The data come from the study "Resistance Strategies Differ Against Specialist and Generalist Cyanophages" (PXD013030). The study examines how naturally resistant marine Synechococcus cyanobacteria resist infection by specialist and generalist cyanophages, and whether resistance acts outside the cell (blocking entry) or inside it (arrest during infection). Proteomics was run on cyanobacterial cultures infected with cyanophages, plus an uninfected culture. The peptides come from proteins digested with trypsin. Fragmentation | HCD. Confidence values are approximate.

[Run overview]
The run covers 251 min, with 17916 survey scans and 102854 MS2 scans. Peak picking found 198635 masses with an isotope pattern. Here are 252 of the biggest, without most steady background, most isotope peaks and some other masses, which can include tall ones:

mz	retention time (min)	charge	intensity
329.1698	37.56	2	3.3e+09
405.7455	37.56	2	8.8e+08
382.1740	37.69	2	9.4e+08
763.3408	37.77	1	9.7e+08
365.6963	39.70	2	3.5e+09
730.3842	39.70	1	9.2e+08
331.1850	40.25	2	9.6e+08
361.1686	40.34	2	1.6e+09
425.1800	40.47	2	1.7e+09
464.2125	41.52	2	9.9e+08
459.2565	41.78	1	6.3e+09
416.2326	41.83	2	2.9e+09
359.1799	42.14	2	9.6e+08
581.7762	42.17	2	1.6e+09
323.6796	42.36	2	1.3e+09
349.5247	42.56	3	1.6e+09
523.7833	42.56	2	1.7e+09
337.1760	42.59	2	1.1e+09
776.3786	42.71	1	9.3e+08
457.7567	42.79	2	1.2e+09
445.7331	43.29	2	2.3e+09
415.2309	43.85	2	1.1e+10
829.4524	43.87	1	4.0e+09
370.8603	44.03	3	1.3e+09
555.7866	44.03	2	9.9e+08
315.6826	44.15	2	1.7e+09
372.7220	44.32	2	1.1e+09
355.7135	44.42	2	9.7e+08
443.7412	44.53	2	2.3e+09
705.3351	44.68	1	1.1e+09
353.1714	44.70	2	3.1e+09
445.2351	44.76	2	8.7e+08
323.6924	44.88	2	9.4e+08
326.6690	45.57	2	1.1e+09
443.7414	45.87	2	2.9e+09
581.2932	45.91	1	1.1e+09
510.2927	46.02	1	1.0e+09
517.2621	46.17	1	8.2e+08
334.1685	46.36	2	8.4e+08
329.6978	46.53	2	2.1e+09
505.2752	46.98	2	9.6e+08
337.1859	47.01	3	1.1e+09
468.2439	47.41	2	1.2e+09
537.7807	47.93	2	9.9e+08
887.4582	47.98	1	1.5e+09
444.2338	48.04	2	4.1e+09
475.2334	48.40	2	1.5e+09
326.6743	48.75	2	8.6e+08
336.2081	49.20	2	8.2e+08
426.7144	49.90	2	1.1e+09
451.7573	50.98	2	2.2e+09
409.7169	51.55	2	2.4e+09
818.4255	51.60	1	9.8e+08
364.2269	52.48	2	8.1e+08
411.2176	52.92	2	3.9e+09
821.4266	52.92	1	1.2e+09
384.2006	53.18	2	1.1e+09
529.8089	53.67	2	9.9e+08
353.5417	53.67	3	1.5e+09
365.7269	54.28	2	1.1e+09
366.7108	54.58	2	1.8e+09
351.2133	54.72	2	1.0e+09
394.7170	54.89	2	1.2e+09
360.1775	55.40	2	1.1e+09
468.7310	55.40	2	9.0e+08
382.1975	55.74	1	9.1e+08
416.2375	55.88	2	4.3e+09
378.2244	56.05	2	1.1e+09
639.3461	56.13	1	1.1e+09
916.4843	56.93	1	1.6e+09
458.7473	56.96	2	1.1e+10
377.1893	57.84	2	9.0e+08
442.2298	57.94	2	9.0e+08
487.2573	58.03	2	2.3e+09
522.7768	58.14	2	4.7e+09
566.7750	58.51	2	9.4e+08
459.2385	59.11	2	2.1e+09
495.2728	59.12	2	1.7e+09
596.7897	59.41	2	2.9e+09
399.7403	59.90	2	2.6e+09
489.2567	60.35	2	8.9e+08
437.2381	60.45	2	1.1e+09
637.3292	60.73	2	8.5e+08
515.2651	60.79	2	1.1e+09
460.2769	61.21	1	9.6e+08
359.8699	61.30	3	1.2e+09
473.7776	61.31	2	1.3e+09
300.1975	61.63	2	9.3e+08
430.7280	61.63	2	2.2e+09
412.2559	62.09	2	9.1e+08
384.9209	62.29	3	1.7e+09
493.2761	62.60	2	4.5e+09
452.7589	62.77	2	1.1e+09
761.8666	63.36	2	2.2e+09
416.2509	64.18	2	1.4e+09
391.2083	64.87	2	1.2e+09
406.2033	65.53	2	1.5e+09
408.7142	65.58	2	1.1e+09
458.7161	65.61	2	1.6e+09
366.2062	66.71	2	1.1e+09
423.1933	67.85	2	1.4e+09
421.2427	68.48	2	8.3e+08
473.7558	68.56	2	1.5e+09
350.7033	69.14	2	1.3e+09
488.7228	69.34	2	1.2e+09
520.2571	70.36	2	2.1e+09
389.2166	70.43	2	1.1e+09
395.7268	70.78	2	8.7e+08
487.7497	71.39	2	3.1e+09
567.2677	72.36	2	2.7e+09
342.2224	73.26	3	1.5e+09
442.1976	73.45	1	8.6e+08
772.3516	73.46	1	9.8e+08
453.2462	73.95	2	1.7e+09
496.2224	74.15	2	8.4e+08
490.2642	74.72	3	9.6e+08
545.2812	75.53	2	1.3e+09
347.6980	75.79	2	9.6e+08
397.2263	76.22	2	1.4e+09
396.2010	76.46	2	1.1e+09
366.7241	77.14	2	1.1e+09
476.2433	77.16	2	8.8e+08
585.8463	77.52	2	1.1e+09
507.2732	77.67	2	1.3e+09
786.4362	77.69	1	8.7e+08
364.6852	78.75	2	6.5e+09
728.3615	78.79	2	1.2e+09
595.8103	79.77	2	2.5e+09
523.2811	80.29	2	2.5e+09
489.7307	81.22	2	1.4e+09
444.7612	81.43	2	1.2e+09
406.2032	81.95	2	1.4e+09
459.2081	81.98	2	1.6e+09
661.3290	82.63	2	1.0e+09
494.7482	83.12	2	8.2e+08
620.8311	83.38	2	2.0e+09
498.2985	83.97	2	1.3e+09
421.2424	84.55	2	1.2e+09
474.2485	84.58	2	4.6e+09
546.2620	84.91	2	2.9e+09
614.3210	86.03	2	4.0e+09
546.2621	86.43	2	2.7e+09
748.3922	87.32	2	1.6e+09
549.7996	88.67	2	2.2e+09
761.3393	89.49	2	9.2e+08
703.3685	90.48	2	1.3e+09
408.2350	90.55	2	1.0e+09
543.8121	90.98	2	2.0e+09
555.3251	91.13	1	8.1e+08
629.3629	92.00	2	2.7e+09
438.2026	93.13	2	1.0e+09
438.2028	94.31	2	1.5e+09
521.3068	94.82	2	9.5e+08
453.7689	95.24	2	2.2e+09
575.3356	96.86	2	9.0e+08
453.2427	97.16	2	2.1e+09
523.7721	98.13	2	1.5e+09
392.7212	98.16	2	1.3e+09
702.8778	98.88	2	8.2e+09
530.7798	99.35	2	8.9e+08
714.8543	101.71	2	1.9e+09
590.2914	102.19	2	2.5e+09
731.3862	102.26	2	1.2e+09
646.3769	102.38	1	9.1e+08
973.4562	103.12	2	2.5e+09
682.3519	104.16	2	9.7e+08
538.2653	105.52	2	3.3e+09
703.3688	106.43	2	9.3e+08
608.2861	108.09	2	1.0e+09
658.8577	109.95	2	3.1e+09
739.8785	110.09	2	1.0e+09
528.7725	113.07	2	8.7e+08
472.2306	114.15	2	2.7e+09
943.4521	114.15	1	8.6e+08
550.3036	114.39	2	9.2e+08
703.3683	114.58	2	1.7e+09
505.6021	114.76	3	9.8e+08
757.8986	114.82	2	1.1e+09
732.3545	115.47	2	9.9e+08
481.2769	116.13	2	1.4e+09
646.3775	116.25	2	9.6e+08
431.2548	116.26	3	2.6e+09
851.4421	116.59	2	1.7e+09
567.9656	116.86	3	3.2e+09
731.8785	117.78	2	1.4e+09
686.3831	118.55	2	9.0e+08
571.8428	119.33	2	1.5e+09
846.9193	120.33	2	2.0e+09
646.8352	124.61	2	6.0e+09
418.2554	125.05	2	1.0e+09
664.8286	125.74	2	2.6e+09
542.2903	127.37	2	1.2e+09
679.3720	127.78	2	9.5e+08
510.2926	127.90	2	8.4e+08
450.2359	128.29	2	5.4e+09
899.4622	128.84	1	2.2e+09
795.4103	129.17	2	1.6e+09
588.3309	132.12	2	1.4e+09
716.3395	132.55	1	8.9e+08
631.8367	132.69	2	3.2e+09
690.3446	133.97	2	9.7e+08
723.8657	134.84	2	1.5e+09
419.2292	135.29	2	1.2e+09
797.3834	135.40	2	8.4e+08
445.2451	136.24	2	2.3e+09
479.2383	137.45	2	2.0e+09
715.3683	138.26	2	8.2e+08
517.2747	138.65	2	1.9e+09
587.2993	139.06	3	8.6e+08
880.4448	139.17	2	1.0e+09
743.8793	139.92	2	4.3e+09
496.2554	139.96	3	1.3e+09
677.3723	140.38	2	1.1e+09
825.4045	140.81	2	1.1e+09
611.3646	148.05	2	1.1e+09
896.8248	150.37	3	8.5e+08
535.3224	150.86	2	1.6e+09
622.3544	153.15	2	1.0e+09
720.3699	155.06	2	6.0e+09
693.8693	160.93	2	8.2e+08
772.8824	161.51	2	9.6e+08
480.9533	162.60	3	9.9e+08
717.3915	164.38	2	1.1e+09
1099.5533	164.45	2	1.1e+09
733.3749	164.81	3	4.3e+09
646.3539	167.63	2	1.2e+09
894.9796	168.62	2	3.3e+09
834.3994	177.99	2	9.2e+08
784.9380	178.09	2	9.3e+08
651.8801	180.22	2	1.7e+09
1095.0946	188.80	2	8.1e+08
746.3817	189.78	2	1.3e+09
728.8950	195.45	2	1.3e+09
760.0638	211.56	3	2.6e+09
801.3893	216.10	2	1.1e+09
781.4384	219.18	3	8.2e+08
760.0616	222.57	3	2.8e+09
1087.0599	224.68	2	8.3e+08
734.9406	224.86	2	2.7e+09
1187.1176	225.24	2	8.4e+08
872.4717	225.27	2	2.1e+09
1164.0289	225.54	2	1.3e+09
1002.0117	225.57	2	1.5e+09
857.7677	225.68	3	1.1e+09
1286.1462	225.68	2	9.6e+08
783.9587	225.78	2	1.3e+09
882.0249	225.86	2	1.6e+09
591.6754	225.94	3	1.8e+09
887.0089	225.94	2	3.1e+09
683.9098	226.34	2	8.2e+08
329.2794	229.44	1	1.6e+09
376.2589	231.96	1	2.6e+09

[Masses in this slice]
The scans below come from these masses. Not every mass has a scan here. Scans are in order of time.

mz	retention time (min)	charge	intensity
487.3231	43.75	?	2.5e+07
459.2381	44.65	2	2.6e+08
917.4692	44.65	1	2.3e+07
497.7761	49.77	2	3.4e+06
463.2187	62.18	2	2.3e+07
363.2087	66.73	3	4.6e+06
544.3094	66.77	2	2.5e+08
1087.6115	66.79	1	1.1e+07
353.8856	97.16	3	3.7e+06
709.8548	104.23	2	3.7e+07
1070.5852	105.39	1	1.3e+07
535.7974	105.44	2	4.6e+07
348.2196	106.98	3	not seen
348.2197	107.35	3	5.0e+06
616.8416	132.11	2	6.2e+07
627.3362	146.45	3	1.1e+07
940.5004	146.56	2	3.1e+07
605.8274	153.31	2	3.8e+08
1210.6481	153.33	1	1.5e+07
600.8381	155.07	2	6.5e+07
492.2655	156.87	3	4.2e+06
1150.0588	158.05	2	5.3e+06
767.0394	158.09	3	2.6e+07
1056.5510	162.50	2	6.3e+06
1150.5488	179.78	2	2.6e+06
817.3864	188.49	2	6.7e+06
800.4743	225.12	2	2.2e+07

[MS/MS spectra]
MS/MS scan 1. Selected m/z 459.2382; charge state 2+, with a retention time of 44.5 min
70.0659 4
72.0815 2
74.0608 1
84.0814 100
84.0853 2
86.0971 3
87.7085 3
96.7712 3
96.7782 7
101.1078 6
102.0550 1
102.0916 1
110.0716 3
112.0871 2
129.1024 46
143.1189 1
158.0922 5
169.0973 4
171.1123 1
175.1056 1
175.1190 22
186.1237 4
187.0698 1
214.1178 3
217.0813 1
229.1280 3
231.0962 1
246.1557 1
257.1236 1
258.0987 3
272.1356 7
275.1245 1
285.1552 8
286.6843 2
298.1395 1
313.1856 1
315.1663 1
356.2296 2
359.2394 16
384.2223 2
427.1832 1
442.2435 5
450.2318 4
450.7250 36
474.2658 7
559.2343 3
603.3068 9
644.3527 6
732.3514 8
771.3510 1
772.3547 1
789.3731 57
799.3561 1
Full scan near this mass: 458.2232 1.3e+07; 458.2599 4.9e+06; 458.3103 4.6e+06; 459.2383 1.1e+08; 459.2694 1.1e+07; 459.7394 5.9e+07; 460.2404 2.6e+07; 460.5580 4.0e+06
Candidates:
#1 KGEEDLAR - 99%
Peak annotations:
84.0814 imm(K-NH3)
789.3731 y7
450.7250 precursor-NH3++
175.1190 y1
359.2394 y3
603.3068 y5
732.3514 y6
474.2658 y4
101.1078 a1
158.0922 y1-NH3
169.0973 b2-NH3
186.1237 b2
450.2318 precursor-H2O++
86.0971 imm(L/I)
559.2343 b5
229.1280 y2-NH3
112.0871 imm(R-NH3)
246.1557 y2
315.1663 b3
298.1395 b3-NH3
102.0550 imm(E)
187.0698 int GE
427.1832 b4-NH3

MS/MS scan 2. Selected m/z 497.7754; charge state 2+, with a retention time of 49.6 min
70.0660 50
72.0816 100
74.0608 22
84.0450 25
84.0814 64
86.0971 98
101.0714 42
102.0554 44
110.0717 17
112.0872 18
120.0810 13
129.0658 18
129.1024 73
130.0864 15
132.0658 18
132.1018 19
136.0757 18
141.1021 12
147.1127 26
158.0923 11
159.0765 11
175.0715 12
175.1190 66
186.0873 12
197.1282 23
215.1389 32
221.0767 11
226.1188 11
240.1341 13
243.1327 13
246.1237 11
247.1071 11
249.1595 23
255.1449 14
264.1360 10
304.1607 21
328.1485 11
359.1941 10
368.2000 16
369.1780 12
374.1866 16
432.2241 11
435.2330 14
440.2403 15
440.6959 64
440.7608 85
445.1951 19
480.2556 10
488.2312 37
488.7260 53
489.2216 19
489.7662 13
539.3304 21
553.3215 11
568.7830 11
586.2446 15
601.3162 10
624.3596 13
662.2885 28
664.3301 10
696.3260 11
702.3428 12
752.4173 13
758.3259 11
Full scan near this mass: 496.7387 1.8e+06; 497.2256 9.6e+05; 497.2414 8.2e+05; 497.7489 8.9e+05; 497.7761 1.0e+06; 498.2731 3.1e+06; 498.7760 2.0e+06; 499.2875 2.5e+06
Candidates: unknown

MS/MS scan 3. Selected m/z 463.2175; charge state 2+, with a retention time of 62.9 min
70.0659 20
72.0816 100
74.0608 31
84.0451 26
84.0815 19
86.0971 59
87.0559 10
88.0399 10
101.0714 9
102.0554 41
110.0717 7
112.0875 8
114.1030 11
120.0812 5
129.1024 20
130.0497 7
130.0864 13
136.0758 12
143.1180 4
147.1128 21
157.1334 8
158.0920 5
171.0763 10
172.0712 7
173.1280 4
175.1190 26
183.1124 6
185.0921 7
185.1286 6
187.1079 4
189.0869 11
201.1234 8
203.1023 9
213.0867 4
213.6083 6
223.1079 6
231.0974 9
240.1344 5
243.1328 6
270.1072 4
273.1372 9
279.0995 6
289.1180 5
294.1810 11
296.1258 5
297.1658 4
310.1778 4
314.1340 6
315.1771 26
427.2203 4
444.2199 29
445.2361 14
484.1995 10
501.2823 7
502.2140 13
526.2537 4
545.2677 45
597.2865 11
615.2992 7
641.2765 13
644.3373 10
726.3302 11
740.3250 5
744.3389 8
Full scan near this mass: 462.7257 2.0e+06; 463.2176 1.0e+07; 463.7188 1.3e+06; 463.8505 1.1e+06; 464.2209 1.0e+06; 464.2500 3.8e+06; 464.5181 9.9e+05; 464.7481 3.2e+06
Candidates:
#1 NGLDDTYK - 80%
Peak annotations:
86.0971 imm(L/I)
74.0608 imm(T)
147.1128 y1
129.1024 y1-H2O
84.0815 imm(K-NH3)
641.2765 y5
130.0864 y1-NH3
136.0758 imm(Y)
88.0399 imm(D)
87.0559 a1
172.0712 b2
310.1778 y2
526.2537 y4

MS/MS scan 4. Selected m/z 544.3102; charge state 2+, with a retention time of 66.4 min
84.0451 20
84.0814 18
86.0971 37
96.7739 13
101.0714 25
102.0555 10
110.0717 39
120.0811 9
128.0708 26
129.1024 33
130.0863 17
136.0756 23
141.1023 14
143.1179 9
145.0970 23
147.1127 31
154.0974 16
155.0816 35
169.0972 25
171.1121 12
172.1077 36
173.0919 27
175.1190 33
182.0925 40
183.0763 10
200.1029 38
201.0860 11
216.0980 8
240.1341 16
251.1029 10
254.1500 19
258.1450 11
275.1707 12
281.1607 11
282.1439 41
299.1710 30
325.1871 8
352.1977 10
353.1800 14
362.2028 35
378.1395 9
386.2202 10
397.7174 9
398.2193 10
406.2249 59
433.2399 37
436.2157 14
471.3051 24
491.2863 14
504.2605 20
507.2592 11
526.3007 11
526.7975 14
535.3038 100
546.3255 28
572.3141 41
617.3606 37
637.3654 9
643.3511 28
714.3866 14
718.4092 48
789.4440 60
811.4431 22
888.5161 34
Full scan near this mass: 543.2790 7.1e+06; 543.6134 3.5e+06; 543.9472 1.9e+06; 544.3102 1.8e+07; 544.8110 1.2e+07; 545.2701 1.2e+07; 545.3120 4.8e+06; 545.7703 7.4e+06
Candidates:
#1 QAVATAIASQK - 99%
Peak annotations:
535.3038 precursor-H2O++
789.4440 y8
718.4092 y7
282.1439 b3-NH3
182.0925 b2-H2O
200.1029 b2
433.2399 y4
86.0971 imm(L/I)
617.3606 y6
172.1077 a2
362.2028 y3
155.0816 int AT-H2O
888.5161 y9
129.1024 y1-H2O
147.1127 y1
299.1710 b3
546.3255 y5
173.0919 int AT
101.0714 a1
145.0970 int AT-CO
84.0451 imm(Q-NH3)
84.0814 imm(K-NH3)
130.0863 y1-NH3
353.1800 b4-NH3
275.1707 y2
171.1121 int AV
281.1607 b3-H2O
258.1450 y2-NH3
183.0763 b2-NH3
352.1977 b4-H2O
386.2202 y8-H2O++
637.3654 b7-H2O
143.1179 int AV-CO
216.0980 int SQ

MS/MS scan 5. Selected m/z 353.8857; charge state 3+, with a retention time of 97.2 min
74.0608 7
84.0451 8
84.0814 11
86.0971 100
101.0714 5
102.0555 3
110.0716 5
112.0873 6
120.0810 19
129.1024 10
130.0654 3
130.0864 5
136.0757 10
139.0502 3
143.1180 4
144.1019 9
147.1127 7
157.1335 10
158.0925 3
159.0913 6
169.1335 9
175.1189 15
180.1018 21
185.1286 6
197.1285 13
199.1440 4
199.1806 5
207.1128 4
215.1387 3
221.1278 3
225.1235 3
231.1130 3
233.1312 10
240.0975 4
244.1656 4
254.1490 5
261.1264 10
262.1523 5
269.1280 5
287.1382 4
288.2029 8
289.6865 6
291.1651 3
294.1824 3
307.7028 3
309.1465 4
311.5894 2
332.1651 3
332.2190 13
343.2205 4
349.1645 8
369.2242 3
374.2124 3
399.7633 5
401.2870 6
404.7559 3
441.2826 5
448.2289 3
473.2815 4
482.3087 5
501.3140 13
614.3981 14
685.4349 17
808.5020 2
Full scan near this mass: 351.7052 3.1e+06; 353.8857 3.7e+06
Candidates:
#1 LM(ox)LALTRPK isolated at M+1 - 55%
#2 M(ox)LLALTRPK isolated at M+1 - 30%
The fragments do not clearly separate these candidates.
Peak annotations under the best match:
86.0971 imm(L/I)
685.4349 y6
614.3981 y5
197.1285 b2-CH4SO
332.2190 precursor-CH4SO+++
501.3140 y4
84.0814 imm(K-NH3)
233.1312 a2
261.1264 b2
157.1335 int LA-CO
129.1024 y1-H2O
147.1127 y1
74.0608 y1++
185.1286 int LA
112.0873 imm(R-NH3)
130.0864 y1-NH3
441.2826 y8-CH4SO++
399.7633 y7++
473.2815 y8++
244.1656 y2
343.2205 y6++
307.7028 y5++
215.1387 int LT
374.2124 b3
332.1651 int M(ox)LA

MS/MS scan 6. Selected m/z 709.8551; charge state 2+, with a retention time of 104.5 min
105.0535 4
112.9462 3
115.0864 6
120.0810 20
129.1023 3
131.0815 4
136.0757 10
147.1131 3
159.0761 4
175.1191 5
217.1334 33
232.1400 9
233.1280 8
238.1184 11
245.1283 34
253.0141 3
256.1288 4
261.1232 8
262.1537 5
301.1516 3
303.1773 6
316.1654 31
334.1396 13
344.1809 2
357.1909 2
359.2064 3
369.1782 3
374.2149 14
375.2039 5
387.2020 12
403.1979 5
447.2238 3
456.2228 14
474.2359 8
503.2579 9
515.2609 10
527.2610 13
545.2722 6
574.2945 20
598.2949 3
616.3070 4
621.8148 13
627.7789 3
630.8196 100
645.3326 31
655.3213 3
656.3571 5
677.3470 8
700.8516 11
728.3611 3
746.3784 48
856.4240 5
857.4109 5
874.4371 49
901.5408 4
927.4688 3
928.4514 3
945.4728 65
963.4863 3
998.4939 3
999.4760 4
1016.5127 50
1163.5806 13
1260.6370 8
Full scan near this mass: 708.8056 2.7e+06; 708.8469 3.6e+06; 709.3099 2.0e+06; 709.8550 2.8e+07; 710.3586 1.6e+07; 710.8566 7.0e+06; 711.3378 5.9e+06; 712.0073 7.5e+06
Candidates: unidentified

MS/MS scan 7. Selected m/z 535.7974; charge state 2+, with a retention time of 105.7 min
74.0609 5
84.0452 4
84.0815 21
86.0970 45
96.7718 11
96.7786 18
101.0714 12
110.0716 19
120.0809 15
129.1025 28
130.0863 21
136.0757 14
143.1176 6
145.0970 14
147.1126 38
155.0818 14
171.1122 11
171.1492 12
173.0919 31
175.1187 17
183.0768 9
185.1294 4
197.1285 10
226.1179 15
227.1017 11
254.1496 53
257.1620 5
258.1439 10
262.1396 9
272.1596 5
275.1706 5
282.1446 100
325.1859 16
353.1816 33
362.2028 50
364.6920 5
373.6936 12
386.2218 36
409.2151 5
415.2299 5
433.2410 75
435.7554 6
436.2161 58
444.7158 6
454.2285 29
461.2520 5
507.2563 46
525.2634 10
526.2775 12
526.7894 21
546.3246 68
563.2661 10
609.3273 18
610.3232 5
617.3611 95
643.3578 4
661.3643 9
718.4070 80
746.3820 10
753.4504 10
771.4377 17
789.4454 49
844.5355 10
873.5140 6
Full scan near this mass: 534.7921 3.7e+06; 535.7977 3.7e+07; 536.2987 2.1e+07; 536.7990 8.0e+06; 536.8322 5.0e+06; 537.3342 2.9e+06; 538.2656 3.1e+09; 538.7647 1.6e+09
Relative to scan 4, the neutral mass is about 17.03 Da lighter. Recurring here: that scan's y1, y2, y3, y4, y5, y6, y7 and y8. Shifted by that mass: that scan's b2 to 183.0768, b3 to 282.1446.
Candidates:
#1 (pyro)-QAVATAIASQK - 99%
Peak annotations:
282.1446 b3
617.3611 y6
718.4070 y7
433.2410 y4
546.3246 y5
436.2161 b5-H2O
254.1496 a3
362.2028 y3
789.4454 y8
507.2563 b6-H2O
86.0970 imm(L/I)
147.1126 y1
386.2218 y8-H2O++
353.1816 b4
173.0919 int AT
454.2285 b5
129.1025 y1-H2O
84.0815 imm(K-NH3)
526.7894 precursor-H2O++
130.0863 y1-NH3
771.4377 y8-H2O
325.1859 a4
155.0818 a2
145.0970 int AT-CO
101.0714 imm(Q)
171.1122 int AV
258.1439 y2-NH3
525.2634 b6
183.0768 b2
435.7554 y9-H2O++
143.1176 int AV-CO
275.1706 y2
415.2299 y4-H2O
272.1596 int VAT
74.0609 imm(T)
257.1620 y2-H2O
185.1294 int AI
84.0452 a1

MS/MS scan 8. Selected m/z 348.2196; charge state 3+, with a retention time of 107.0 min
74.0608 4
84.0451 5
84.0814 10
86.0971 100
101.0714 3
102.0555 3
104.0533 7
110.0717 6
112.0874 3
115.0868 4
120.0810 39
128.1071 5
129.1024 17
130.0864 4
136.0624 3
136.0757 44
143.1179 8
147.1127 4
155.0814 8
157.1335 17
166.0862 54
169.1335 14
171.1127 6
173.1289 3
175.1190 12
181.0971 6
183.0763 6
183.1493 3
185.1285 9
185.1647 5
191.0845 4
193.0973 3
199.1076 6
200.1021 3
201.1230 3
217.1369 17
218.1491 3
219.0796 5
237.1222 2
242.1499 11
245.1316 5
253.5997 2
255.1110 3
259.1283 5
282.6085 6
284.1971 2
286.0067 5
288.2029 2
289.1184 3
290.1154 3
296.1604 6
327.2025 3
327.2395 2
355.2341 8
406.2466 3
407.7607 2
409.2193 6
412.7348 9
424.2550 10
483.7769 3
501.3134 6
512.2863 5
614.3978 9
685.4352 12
Candidates:
#1 LMLALTRPK - 60%
Peak annotations:
86.0971 imm(L/I)
129.1024 y1-H2O
217.1369 a2
685.4352 y6
84.0814 imm(K-NH3)
614.3978 y5
104.0533 imm(M)
501.3134 y4
245.1316 b2
147.1127 y1
130.0864 y1-NH3
74.0608 y1++
112.0874 imm(R-NH3)

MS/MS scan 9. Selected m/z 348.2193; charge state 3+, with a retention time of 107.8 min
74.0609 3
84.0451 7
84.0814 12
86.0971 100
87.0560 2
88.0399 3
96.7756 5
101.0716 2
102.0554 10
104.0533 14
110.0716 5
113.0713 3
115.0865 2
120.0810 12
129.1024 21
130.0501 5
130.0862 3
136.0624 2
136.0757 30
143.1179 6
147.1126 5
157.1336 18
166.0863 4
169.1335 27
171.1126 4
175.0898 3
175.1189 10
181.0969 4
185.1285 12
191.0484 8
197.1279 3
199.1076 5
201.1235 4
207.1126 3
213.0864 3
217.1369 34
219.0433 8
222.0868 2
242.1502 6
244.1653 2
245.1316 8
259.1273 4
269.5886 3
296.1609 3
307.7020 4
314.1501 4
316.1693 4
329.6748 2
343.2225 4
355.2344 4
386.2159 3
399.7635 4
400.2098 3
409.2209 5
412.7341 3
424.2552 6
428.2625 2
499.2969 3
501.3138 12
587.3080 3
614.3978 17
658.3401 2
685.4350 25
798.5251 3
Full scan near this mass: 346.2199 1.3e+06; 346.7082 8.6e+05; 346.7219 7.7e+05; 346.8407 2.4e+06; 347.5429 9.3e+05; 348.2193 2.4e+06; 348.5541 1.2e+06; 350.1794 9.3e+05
Candidates:
#1 LMLALTRPK - 85%
Peak annotations:
86.0971 imm(L/I)
217.1369 a2
685.4350 y6
129.1024 y1-H2O
157.1336 int LA-CO
614.3978 y5
104.0533 imm(M)
501.3138 y4
84.0814 imm(K-NH3)
185.1285 int LA
245.1316 b2
147.1126 y1
343.2225 y6++
399.7635 y7++
307.7020 y5++
316.1693 int MLA
130.0862 y1-NH3
74.0609 y1++
798.5251 y7
244.1653 y2

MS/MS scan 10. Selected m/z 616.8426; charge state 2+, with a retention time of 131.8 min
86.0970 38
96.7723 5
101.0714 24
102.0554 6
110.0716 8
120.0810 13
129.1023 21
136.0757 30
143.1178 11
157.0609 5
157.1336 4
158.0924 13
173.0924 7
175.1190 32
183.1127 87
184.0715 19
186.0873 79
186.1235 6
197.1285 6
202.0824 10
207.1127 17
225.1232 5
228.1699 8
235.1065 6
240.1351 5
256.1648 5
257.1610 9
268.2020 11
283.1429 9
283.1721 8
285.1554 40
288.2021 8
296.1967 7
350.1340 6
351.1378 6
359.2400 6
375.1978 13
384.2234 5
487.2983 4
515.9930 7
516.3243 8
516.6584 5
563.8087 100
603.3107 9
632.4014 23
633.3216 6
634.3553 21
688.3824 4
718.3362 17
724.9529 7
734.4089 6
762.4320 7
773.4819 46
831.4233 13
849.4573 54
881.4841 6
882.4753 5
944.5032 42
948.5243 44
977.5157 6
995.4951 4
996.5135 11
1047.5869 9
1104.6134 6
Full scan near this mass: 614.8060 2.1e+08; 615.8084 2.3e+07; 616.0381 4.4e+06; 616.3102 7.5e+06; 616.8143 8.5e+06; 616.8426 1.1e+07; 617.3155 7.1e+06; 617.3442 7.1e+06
Candidates: not identified

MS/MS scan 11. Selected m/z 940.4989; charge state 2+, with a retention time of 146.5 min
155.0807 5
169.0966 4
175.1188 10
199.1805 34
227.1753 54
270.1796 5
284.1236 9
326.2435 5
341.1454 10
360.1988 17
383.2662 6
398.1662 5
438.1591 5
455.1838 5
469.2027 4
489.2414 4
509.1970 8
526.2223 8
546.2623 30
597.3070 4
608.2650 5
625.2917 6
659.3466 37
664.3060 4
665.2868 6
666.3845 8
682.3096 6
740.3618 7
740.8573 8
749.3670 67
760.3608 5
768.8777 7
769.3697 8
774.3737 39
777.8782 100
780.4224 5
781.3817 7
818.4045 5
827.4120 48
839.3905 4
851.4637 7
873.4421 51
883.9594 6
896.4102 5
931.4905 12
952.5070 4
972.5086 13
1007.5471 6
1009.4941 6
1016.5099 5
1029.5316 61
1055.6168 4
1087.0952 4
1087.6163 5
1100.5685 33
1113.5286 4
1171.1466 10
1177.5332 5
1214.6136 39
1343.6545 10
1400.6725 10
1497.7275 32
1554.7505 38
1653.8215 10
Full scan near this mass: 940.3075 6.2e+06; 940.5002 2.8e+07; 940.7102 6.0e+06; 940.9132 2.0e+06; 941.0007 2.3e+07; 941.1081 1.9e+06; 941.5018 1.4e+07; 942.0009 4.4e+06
Candidates:
#1 ILVGPGENAGVVDLGEGQR - 99%
Peak annotations:
777.8782 y16++
749.3670 y15++
1029.5316 y10
227.1753 b2
873.4421 y8
827.4120 y17++
1214.6136 y12
774.3737 y7
1554.7505 y16
659.3466 y6
199.1805 a2
1100.5685 y11
1497.7275 y15
546.2623 y5
360.1988 y3
972.5086 y9
931.4905 precursor-H2O++
1653.8215 y17
175.1188 y1
1400.6725 y14
341.1454 int GPGE
1343.6545 y13
284.1236 int PGE
769.3697 y16-NH3++
526.2223 int PGENAG
666.3845 b7
740.8573 y15-NH3++
851.4637 b9
740.3618 y15-H2O++
768.8777 y16-H2O++
883.9594 y18++
383.2662 b4
1007.5471 b11
398.1662 int PGEN
818.4045 y17-H2O++
326.2435 b3
270.1796 int LVG
780.4224 b8
155.0807 int GP
489.2414 y4
469.2027 int PGENA

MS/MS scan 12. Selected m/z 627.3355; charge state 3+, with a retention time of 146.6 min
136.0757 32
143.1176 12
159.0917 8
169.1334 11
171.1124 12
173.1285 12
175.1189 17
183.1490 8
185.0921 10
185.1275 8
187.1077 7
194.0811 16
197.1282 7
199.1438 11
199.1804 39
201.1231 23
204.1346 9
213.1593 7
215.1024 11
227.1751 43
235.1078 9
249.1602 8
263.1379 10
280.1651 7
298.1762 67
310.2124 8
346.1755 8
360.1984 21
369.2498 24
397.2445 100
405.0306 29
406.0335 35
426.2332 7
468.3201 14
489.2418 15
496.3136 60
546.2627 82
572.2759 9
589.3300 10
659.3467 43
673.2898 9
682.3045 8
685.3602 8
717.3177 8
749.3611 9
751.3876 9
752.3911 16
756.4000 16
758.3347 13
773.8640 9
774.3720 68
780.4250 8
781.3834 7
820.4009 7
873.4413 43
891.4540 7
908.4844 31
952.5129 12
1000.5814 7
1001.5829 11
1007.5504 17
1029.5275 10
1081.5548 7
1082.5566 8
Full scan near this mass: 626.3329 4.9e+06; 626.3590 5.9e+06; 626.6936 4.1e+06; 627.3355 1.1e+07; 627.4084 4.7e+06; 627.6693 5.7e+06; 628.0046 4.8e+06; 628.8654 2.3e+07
Same neutral mass as scan 11, in a different charge state and at about the same time. Recurring here: that scan's y3, y4, y5, y6, y7, y8, y10 and y15++.
Candidates:
#1 ILVGPGENAGVVDLGEGQR - 99%
Peak annotations:
546.2627 y5
774.3720 y7
659.3467 y6
873.4413 y8
227.1751 b2
199.1804 a2
908.4844 b10
360.1984 y3
175.1189 y1
1007.5504 b11
489.2418 y4
1029.5275 y10
749.3611 y15++
780.4250 b8
1082.5566 y11-H2O
891.4540 b10-NH3

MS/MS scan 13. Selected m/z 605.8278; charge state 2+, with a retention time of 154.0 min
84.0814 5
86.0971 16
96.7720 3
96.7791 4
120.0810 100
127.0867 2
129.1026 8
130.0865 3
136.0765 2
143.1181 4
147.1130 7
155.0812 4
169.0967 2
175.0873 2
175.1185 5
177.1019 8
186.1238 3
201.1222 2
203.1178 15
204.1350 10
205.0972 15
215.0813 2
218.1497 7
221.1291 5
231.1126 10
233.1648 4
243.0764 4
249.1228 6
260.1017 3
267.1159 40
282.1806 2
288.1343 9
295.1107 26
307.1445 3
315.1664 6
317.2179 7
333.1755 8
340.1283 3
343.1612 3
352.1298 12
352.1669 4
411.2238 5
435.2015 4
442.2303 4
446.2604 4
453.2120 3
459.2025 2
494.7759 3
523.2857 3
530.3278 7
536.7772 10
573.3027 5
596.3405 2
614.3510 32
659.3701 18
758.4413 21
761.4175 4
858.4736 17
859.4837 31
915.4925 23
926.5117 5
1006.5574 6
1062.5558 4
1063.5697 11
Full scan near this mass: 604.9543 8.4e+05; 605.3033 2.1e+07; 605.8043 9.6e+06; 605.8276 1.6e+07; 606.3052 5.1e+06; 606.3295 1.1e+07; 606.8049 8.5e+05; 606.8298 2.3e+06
Candidates:
#1 FGFTVENVVAK - 99%
Peak annotations:
120.0810 imm(F)
859.4837 y8
758.4413 y7
659.3701 y6
205.0972 b2
1063.5697 y10
231.1126 int FT-H2O
129.1026 y1-H2O
177.1019 a2
218.1497 y2
317.2179 y3
530.3278 y5
147.1130 y1
249.1228 int FT
1006.5574 y9
84.0814 imm(K-NH3)
221.1291 int FT-CO
442.2303 int VENV
352.1669 b3
435.2015 b4-H2O
130.0865 y1-NH3
453.2120 b4
494.7759 y9-H2O++
523.2857 y10-H2O++
343.1612 int VEN
201.1222 y2-NH3

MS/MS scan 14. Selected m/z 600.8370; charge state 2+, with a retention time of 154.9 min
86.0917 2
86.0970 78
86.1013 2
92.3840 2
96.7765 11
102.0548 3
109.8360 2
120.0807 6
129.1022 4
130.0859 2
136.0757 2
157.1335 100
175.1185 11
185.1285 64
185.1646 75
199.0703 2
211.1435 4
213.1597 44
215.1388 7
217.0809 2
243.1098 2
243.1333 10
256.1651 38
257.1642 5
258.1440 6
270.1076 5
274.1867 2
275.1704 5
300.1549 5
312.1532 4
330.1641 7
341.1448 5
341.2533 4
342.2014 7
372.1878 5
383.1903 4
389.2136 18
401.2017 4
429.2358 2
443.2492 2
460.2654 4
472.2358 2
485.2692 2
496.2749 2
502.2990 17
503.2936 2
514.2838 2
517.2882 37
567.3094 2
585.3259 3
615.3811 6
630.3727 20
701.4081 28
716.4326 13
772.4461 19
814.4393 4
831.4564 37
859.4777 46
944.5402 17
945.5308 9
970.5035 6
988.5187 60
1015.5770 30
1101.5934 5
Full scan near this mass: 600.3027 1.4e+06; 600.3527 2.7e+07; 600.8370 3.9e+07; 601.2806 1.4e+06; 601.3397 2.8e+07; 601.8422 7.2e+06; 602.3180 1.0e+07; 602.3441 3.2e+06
Candidates:
#1 VLESAALGWVR - 90%
Peak annotations:
157.1335 int AL-CO
86.0970 imm(L/I)
185.1646 a2
185.1285 int AL
988.5187 y9
859.4777 y8
213.1597 b2
256.1651 int AAL
517.2882 y4
701.4081 y6
630.3727 y5
772.4461 y7
175.1185 y1
243.1333 int LE
330.1641 int LES
342.2014 b3
215.1388 int LE-CO
970.5035 y9-H2O
1101.5934 y10
401.2017 int LESA
312.1532 int LES-H2O
460.2654 y3
102.0548 imm(E)
217.0809 int ES
274.1867 y2
199.0703 int ES-H2O
429.2358 b4

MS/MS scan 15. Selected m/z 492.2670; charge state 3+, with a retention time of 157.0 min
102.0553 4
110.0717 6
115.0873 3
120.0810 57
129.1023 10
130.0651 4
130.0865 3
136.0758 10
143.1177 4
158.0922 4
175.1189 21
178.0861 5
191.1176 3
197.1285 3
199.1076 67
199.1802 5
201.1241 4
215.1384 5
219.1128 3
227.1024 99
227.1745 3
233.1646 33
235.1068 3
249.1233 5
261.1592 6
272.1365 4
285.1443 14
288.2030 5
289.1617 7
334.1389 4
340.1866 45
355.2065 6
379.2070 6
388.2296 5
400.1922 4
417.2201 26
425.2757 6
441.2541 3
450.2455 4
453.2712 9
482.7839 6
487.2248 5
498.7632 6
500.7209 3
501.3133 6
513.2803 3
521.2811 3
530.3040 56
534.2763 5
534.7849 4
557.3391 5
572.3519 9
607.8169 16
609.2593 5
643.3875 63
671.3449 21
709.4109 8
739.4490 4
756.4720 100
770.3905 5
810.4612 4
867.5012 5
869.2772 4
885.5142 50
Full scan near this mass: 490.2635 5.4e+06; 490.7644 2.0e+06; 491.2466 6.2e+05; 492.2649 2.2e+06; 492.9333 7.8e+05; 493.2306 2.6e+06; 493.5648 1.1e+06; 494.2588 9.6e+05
Candidates:
#1 FIFADATHAIAAAR - 99%
Peak annotations:
120.0810 imm(F)
233.1646 a2
175.1189 y1
607.8169 y12++
572.3519 y6
709.4109 y7
110.0717 imm(H)
501.3133 y5
261.1592 b2
498.7632 y10++
355.2065 y7++
388.2296 y4
534.2763 y11++
810.4612 y8
334.1389 int FAD
158.0922 y1-NH3
441.2541 y9++

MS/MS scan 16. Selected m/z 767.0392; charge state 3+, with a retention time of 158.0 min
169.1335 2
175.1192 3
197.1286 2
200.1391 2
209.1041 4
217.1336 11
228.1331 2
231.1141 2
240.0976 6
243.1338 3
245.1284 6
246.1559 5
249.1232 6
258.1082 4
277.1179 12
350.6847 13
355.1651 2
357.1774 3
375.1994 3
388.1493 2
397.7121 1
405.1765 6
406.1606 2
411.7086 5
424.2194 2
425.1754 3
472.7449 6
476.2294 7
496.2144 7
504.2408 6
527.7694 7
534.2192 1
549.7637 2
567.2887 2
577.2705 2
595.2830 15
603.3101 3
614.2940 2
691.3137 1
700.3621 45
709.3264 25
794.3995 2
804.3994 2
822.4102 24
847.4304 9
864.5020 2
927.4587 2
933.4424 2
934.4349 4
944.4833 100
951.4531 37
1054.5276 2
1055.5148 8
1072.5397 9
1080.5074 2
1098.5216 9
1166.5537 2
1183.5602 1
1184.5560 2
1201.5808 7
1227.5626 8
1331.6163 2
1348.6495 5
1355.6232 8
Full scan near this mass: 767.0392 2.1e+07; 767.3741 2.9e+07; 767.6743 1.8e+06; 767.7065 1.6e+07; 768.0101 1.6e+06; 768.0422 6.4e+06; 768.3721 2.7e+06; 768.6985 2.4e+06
Candidates:
#1 AHSEAVNIEFEQPFPVEEAR - 99%
Peak annotations:
944.4833 y8
700.3621 y6
951.4531 b9
709.3264 b7
822.4102 b8
595.2830 b6
350.6847 y6++
277.1179 int EF
217.1336 int PF-CO
1098.5216 b10
1072.5397 y9
847.4304 y7
1355.6232 b12
1055.5148 y9-NH3
1227.5626 b11
1201.5808 y10
496.2144 b5
476.2294 b9++
527.7694 y9-H2O++
249.1232 int EF-CO
504.2408 y4
405.1765 int FEQ
240.0976 int EQ-H2O
245.1284 int PF
472.7449 y8++
246.1559 y2
411.7086 b8++
1348.6495 y11
258.1082 int EQ
209.1041 b2
934.4349 b9-NH3
375.1994 y3
175.1192 y1
603.3101 y5
243.1338 int IE
357.1774 int NIE
425.1754 b4
355.1651 b7++
388.1493 int EFE-H2O
197.1286 int PV
200.1391 int NI-CO
424.2194 y7++
169.1335 int PV-CO
804.3994 b8-H2O
549.7637 b10++
228.1331 int NI
933.4424 b9-H2O
1184.5560 y10-NH3
577.2705 b6-H2O
406.1606 int EFE
1331.6163 y11-NH3
1054.5276 y9-H2O
567.2887 a6
927.4587 y8-NH3
1080.5074 b10-H2O
691.3137 b7-H2O
534.2192 int EFEQ

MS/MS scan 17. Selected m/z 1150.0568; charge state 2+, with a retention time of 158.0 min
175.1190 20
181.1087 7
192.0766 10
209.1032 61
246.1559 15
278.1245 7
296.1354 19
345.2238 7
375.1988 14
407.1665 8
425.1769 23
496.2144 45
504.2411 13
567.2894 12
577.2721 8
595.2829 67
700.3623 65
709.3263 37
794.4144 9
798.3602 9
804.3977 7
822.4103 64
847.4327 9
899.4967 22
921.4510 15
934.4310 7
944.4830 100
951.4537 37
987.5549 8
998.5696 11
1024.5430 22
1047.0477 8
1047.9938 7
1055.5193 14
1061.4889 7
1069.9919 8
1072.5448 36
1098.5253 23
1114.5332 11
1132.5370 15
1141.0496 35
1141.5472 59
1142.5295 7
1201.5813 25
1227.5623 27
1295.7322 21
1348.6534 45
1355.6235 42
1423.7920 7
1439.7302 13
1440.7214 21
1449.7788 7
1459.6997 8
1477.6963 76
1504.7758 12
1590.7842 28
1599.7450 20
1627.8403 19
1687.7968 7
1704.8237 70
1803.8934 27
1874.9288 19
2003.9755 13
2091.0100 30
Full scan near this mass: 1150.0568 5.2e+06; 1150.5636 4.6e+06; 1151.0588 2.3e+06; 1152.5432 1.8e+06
The same neutral mass as scan 16, at another charge and at about the same time. Recurring here: that scan's y3, y4, y6, y7, y8, y9, y10 and y11.
Candidates:
#1 AHSEAVNIEFEQPFPVEEAR - 99%
Peak annotations:
944.4830 y8
1477.6963 y12
1704.8237 y14
595.2829 b6
700.3623 y6
822.4103 b8
209.1032 b2
1141.5472 precursor-NH3++
1348.6534 y11
496.2144 b5
1355.6235 b12
951.4537 b9
709.3263 b7
1072.5448 y9
1141.0496 precursor-H2O++
2091.0100 y18
1590.7842 y13
1803.8934 y15
1227.5623 b11
1201.5813 y10
1098.5253 b10
425.1769 b4
1599.7450 b14
175.1190 y1
1874.9288 y16
296.1354 b3
246.1559 y2
1055.5193 y9-NH3
375.1988 y3
504.2411 y4
2003.9755 y17
567.2894 a6
1114.5332 y19++
847.4327 y7
794.4144 a8
577.2721 b6-H2O
407.1665 b4-H2O
804.3977 b8-H2O
1687.7968 y14-NH3
278.1245 b3-H2O
181.1087 a2
934.4310 b9-NH3

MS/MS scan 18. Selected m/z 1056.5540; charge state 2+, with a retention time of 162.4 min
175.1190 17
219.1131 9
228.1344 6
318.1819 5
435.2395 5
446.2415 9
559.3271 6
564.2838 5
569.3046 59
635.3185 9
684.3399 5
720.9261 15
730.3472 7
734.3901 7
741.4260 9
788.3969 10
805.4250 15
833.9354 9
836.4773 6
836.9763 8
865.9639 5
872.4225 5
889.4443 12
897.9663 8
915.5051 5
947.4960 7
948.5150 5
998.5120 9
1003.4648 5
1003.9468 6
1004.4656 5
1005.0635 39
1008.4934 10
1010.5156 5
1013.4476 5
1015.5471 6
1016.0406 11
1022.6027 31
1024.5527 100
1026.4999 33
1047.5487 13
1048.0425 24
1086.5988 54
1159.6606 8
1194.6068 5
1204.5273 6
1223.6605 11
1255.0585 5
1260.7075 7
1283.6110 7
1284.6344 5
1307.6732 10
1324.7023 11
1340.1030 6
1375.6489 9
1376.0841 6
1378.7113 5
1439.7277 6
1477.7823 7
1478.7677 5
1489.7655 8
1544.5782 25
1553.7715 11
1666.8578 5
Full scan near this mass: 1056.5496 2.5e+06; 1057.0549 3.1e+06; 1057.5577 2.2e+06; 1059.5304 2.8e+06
Candidates:
#1 FAVQLNDTHPAIAVAELM(ox)R - 99%
Peak annotations:
1024.5527 precursor-CH4SO++
1086.5988 y10
1026.4999 b9
1022.6027 y10-CH4SO
1048.0425 precursor-NH3++
175.1190 y1
805.4250 y7
1047.5487 precursor-H2O++
889.4443 b8
1553.7715 y14
1223.6605 y11
1324.7023 y12
1307.6732 b12
788.3969 b7
1008.4934 b9-H2O
635.3185 y5
998.5120 a9
741.4260 y7-CH4SO
219.1131 b2
446.2415 b4
833.9354 y15++
1159.6606 y11-CH4SO
897.9663 y16++
1260.7075 y12-CH4SO
947.4960 y17++
734.3901 y6
1477.7823 b14
228.1344 int VQ
559.3271 b5
1439.7277 y13
1194.6068 b11
318.1819 b3
1666.8578 y15
915.5051 y17-CH4SO++
435.2395 y3
872.4225 b8-NH3
1378.7113 b13
564.2838 y4
865.9639 y16-CH4SO++

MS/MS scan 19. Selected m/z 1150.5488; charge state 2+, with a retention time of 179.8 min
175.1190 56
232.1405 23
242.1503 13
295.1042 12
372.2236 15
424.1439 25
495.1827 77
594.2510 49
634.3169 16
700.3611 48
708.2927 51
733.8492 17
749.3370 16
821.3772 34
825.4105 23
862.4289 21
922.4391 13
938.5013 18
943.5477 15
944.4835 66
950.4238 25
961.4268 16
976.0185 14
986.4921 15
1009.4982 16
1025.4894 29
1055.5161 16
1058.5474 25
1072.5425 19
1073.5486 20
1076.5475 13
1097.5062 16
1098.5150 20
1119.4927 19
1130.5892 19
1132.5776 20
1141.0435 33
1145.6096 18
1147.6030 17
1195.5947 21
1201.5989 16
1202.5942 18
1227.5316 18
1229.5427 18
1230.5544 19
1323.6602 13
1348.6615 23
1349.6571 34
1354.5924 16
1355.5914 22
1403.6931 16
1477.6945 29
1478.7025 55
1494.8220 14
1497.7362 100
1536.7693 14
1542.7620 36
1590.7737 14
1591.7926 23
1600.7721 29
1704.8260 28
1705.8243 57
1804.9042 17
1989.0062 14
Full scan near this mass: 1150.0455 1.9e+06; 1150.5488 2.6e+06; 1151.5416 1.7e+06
Candidates:
#1 AHSEAVNIEFEQPFPVEEAR isolated at M+1 - 45%
#2 AHSEAVN(deam)IEFEQPFPVEEAR - 40%
Either deamidation, or the instrument picked a heavier isotope.
Peak annotations under the best match:
944.4835 y8
1705.8243 y14 13C
175.1190 y1
1478.7025 y12 13C
700.3611 y6
1349.6571 y11 13C
1141.0435 precursor-H2O++
1477.6945 y12
1704.8260 y14
1348.6615 y11
1098.5150 b10
1073.5486 y9 13C
1072.5425 y9
1202.5942 y10 13C
1201.5989 y10
1055.5161 y9-NH3
1590.7737 y13

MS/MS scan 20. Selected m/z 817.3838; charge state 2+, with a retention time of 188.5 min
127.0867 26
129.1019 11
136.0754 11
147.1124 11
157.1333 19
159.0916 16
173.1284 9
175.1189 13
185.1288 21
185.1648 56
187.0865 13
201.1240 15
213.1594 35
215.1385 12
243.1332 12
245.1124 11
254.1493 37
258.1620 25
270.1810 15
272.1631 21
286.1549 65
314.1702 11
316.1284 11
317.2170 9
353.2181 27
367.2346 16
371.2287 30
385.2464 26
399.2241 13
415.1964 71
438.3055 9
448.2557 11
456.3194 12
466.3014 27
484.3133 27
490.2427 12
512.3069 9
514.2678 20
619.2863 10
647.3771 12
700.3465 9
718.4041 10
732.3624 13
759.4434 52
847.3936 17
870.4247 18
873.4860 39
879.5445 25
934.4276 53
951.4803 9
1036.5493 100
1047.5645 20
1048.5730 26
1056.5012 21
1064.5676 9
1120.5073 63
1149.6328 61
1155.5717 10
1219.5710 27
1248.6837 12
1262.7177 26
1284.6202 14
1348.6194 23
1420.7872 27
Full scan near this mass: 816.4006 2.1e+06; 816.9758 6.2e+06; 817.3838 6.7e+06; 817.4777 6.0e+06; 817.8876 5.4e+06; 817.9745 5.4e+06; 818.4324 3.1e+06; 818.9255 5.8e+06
Candidates:
#1 VWEVWSDLEAM(ox)PR - 90%
Peak annotations:
415.1964 b3
286.1549 b2
1120.5073 y9
934.4276 y8
1219.5710 y10
258.1620 a2
1348.6194 y11
514.2678 b4
870.4247 y8-CH4SO
847.3936 y7
159.0916 imm(W)
1284.6202 y11-CH4SO
175.1189 y1
732.3624 y6
490.2427 y4
314.1702 int LEA
619.2863 y5
1155.5717 y10-CH4SO
700.3465 b5
Further peaks fit a co-eluting peptide: VLGTLIYNPTLMAVK (2+, m/z 816.97): y1 147.1124, b2 213.1594, b3 270.1810, y3 317.2170, b4 371.2287, y4 448.2557, b5 484.3133, y7 759.4434, y8 873.4860, y9 1036.5493, y10 1149.6328, y11 1262.7177, y13 1420.7872

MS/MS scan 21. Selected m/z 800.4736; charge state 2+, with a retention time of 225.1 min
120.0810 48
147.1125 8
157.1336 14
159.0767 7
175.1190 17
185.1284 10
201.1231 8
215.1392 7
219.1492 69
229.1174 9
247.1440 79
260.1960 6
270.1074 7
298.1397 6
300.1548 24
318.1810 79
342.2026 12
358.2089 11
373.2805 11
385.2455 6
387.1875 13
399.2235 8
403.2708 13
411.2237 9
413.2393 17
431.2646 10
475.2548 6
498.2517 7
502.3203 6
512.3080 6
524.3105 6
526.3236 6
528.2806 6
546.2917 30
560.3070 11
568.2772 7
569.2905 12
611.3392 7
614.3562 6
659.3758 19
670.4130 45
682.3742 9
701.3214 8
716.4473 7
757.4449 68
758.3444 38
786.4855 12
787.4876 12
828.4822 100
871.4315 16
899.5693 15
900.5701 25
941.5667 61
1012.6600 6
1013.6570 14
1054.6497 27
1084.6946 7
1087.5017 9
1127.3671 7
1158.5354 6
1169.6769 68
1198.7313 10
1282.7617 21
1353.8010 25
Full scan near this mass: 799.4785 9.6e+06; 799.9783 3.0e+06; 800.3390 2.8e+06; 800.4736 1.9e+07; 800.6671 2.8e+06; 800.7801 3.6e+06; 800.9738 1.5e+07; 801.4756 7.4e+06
Candidates:
#1 FVAIDLLASPAELLK - 99%
Peak annotations:
828.4822 y8
318.1810 b3
247.1440 b2
219.1492 a2
1169.6769 y11
757.4449 y7
941.5667 y9
120.0810 imm(F)
670.4130 y6
546.2917 b5
1054.6497 y10
1353.8010 y13
300.1548 int AID
1282.7617 y12
659.3758 b6
413.2393 int AIDL
157.1336 int AI-CO
403.2708 a4
342.2026 int IDL
373.2805 y3
431.2646 b4
185.1284 int AI
229.1174 int ID
411.2237 int PAEL
201.1231 int ID-CO
147.1125 y1
399.2235 int VAID
159.0767 int AS
524.3105 int PAELL
528.2806 b5-H2O
260.1960 y2
298.1397 int PAE
502.3203 y4
385.2455 int LLAS

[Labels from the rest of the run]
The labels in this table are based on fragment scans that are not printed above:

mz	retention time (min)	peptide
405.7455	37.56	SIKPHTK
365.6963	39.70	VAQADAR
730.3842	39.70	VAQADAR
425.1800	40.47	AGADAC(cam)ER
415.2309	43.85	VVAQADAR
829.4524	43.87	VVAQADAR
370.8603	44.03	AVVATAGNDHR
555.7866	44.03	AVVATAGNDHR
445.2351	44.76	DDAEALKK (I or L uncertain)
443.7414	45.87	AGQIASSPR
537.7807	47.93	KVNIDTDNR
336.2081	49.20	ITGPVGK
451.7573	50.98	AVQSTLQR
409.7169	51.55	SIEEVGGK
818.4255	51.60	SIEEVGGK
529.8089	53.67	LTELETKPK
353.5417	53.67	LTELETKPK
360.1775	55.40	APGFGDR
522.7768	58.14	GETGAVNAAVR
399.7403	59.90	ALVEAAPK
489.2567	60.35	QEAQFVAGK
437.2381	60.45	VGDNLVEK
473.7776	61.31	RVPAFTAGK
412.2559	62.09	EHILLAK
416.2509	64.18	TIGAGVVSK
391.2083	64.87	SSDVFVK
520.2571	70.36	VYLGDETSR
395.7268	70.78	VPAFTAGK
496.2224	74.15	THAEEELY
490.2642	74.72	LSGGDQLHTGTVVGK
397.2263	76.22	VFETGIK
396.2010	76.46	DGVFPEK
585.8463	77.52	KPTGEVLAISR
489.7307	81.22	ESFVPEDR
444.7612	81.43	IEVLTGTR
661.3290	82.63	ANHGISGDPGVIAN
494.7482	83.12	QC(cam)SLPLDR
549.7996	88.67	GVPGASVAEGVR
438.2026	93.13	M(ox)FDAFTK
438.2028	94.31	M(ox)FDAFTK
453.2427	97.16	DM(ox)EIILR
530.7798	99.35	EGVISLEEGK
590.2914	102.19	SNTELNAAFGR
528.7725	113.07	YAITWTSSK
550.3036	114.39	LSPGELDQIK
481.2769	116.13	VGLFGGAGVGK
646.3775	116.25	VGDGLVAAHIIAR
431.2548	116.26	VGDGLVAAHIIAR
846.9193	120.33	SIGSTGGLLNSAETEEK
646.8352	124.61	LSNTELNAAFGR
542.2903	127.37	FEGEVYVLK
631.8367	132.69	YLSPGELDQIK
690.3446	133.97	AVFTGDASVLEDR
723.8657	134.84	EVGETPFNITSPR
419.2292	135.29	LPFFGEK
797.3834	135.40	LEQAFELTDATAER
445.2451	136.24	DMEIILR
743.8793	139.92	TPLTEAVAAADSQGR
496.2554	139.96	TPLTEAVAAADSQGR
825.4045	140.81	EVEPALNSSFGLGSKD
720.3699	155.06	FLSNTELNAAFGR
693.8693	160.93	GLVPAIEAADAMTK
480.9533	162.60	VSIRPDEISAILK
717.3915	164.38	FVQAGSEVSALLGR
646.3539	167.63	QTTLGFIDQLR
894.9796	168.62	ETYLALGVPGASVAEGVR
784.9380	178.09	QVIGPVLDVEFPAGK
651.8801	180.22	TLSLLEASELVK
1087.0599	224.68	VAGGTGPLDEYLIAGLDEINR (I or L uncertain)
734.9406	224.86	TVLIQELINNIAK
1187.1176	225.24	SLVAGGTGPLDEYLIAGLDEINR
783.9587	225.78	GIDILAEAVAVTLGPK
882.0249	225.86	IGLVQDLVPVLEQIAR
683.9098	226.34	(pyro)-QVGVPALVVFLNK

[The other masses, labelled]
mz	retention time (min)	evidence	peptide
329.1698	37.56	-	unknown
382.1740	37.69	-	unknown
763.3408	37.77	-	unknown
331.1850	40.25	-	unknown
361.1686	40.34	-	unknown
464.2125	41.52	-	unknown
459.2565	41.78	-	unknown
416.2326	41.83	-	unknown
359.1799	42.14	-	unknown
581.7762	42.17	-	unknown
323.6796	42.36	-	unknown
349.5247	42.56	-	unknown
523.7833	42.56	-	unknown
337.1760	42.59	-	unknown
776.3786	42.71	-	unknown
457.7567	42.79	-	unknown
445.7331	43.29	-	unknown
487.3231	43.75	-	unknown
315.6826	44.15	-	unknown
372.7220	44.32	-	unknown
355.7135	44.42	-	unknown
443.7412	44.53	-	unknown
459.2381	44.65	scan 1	KGEEDLAR
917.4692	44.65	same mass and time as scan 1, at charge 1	KGEEDLAR
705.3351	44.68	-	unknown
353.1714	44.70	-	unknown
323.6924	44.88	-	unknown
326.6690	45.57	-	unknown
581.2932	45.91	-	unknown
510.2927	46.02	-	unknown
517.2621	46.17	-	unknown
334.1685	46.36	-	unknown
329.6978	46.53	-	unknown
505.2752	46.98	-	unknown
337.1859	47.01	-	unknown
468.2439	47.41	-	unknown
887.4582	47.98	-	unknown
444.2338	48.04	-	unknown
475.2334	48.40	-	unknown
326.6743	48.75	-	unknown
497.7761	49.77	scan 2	unknown
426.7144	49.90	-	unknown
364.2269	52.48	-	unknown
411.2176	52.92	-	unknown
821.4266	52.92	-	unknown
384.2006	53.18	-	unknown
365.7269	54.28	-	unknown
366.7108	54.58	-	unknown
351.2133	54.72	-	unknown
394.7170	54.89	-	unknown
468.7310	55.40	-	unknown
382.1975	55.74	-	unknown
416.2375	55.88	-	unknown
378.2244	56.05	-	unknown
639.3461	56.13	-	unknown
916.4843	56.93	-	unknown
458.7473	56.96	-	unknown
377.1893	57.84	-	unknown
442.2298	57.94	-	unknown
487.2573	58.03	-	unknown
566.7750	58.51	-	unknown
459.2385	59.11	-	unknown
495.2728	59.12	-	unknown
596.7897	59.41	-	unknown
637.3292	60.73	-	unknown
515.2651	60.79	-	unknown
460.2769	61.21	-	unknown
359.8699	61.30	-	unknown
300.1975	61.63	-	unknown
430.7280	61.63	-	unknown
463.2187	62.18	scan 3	NGLDDTYK (uncertain)
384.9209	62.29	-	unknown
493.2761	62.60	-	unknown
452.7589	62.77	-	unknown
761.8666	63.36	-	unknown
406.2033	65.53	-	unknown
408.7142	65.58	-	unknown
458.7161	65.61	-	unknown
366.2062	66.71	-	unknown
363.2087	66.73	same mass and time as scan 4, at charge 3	QAVATAIASQK
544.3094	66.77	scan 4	QAVATAIASQK
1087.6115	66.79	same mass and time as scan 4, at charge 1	QAVATAIASQK
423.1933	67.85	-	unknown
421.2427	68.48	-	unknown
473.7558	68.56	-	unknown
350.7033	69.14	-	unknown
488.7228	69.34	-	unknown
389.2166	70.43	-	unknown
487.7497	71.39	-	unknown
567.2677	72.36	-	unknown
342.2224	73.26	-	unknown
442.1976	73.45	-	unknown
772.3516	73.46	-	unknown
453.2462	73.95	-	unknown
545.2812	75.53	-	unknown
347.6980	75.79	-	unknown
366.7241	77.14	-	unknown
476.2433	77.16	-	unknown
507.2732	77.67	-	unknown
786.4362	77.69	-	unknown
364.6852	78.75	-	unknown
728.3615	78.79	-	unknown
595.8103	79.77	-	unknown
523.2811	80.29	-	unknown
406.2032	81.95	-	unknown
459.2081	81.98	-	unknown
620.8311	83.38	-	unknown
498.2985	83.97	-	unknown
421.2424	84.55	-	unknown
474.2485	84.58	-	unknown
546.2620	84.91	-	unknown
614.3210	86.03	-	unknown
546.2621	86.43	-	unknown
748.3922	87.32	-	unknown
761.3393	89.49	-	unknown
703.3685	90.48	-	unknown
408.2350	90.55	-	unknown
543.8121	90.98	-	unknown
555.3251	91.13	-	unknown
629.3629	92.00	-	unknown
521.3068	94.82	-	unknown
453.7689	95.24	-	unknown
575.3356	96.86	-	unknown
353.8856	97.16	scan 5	LM(ox)LALTRPK isolated at M+1 (uncertain)
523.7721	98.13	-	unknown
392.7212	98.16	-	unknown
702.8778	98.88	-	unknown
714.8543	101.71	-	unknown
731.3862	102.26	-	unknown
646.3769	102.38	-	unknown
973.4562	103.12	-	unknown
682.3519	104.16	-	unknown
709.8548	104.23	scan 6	unknown
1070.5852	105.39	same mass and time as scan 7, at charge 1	(pyro)-QAVATAIASQK
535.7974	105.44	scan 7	(pyro)-QAVATAIASQK
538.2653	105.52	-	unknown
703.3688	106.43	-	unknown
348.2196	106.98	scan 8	LMLALTRPK (uncertain)
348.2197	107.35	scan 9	LMLALTRPK
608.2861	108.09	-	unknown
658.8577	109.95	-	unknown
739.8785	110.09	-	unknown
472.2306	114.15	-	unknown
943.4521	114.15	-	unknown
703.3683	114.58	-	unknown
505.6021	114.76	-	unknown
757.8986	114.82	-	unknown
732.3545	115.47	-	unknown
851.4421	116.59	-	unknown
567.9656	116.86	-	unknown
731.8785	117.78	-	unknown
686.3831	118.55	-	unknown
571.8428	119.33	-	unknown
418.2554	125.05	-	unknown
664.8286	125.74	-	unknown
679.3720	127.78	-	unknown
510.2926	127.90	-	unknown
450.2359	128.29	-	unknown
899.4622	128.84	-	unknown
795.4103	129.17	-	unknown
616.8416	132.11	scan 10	unknown
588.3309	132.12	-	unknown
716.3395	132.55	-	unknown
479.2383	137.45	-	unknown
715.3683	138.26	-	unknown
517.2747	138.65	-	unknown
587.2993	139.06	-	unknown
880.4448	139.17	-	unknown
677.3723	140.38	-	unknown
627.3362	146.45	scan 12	ILVGPGENAGVVDLGEGQR
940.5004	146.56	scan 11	ILVGPGENAGVVDLGEGQR
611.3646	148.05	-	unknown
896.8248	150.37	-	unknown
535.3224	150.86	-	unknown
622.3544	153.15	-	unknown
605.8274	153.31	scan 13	FGFTVENVVAK
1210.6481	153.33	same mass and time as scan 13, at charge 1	FGFTVENVVAK
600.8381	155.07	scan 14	VLESAALGWVR
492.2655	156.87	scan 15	FIFADATHAIAAAR
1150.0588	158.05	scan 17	AHSEAVNIEFEQPFPVEEAR
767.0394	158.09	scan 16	AHSEAVNIEFEQPFPVEEAR
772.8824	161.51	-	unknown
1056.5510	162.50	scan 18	FAVQLNDTHPAIAVAELM(ox)R
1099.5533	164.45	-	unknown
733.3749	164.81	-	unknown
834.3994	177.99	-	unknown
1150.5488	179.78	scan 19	AHSEAVNIEFEQPFPVEEAR isolated at M+1 (uncertain)
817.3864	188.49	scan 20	VWEVWSDLEAM(ox)PR
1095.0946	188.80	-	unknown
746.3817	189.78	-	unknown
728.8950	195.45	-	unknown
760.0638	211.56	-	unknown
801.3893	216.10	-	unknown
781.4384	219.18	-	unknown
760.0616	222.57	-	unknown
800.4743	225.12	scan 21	FVAIDLLASPAELLK
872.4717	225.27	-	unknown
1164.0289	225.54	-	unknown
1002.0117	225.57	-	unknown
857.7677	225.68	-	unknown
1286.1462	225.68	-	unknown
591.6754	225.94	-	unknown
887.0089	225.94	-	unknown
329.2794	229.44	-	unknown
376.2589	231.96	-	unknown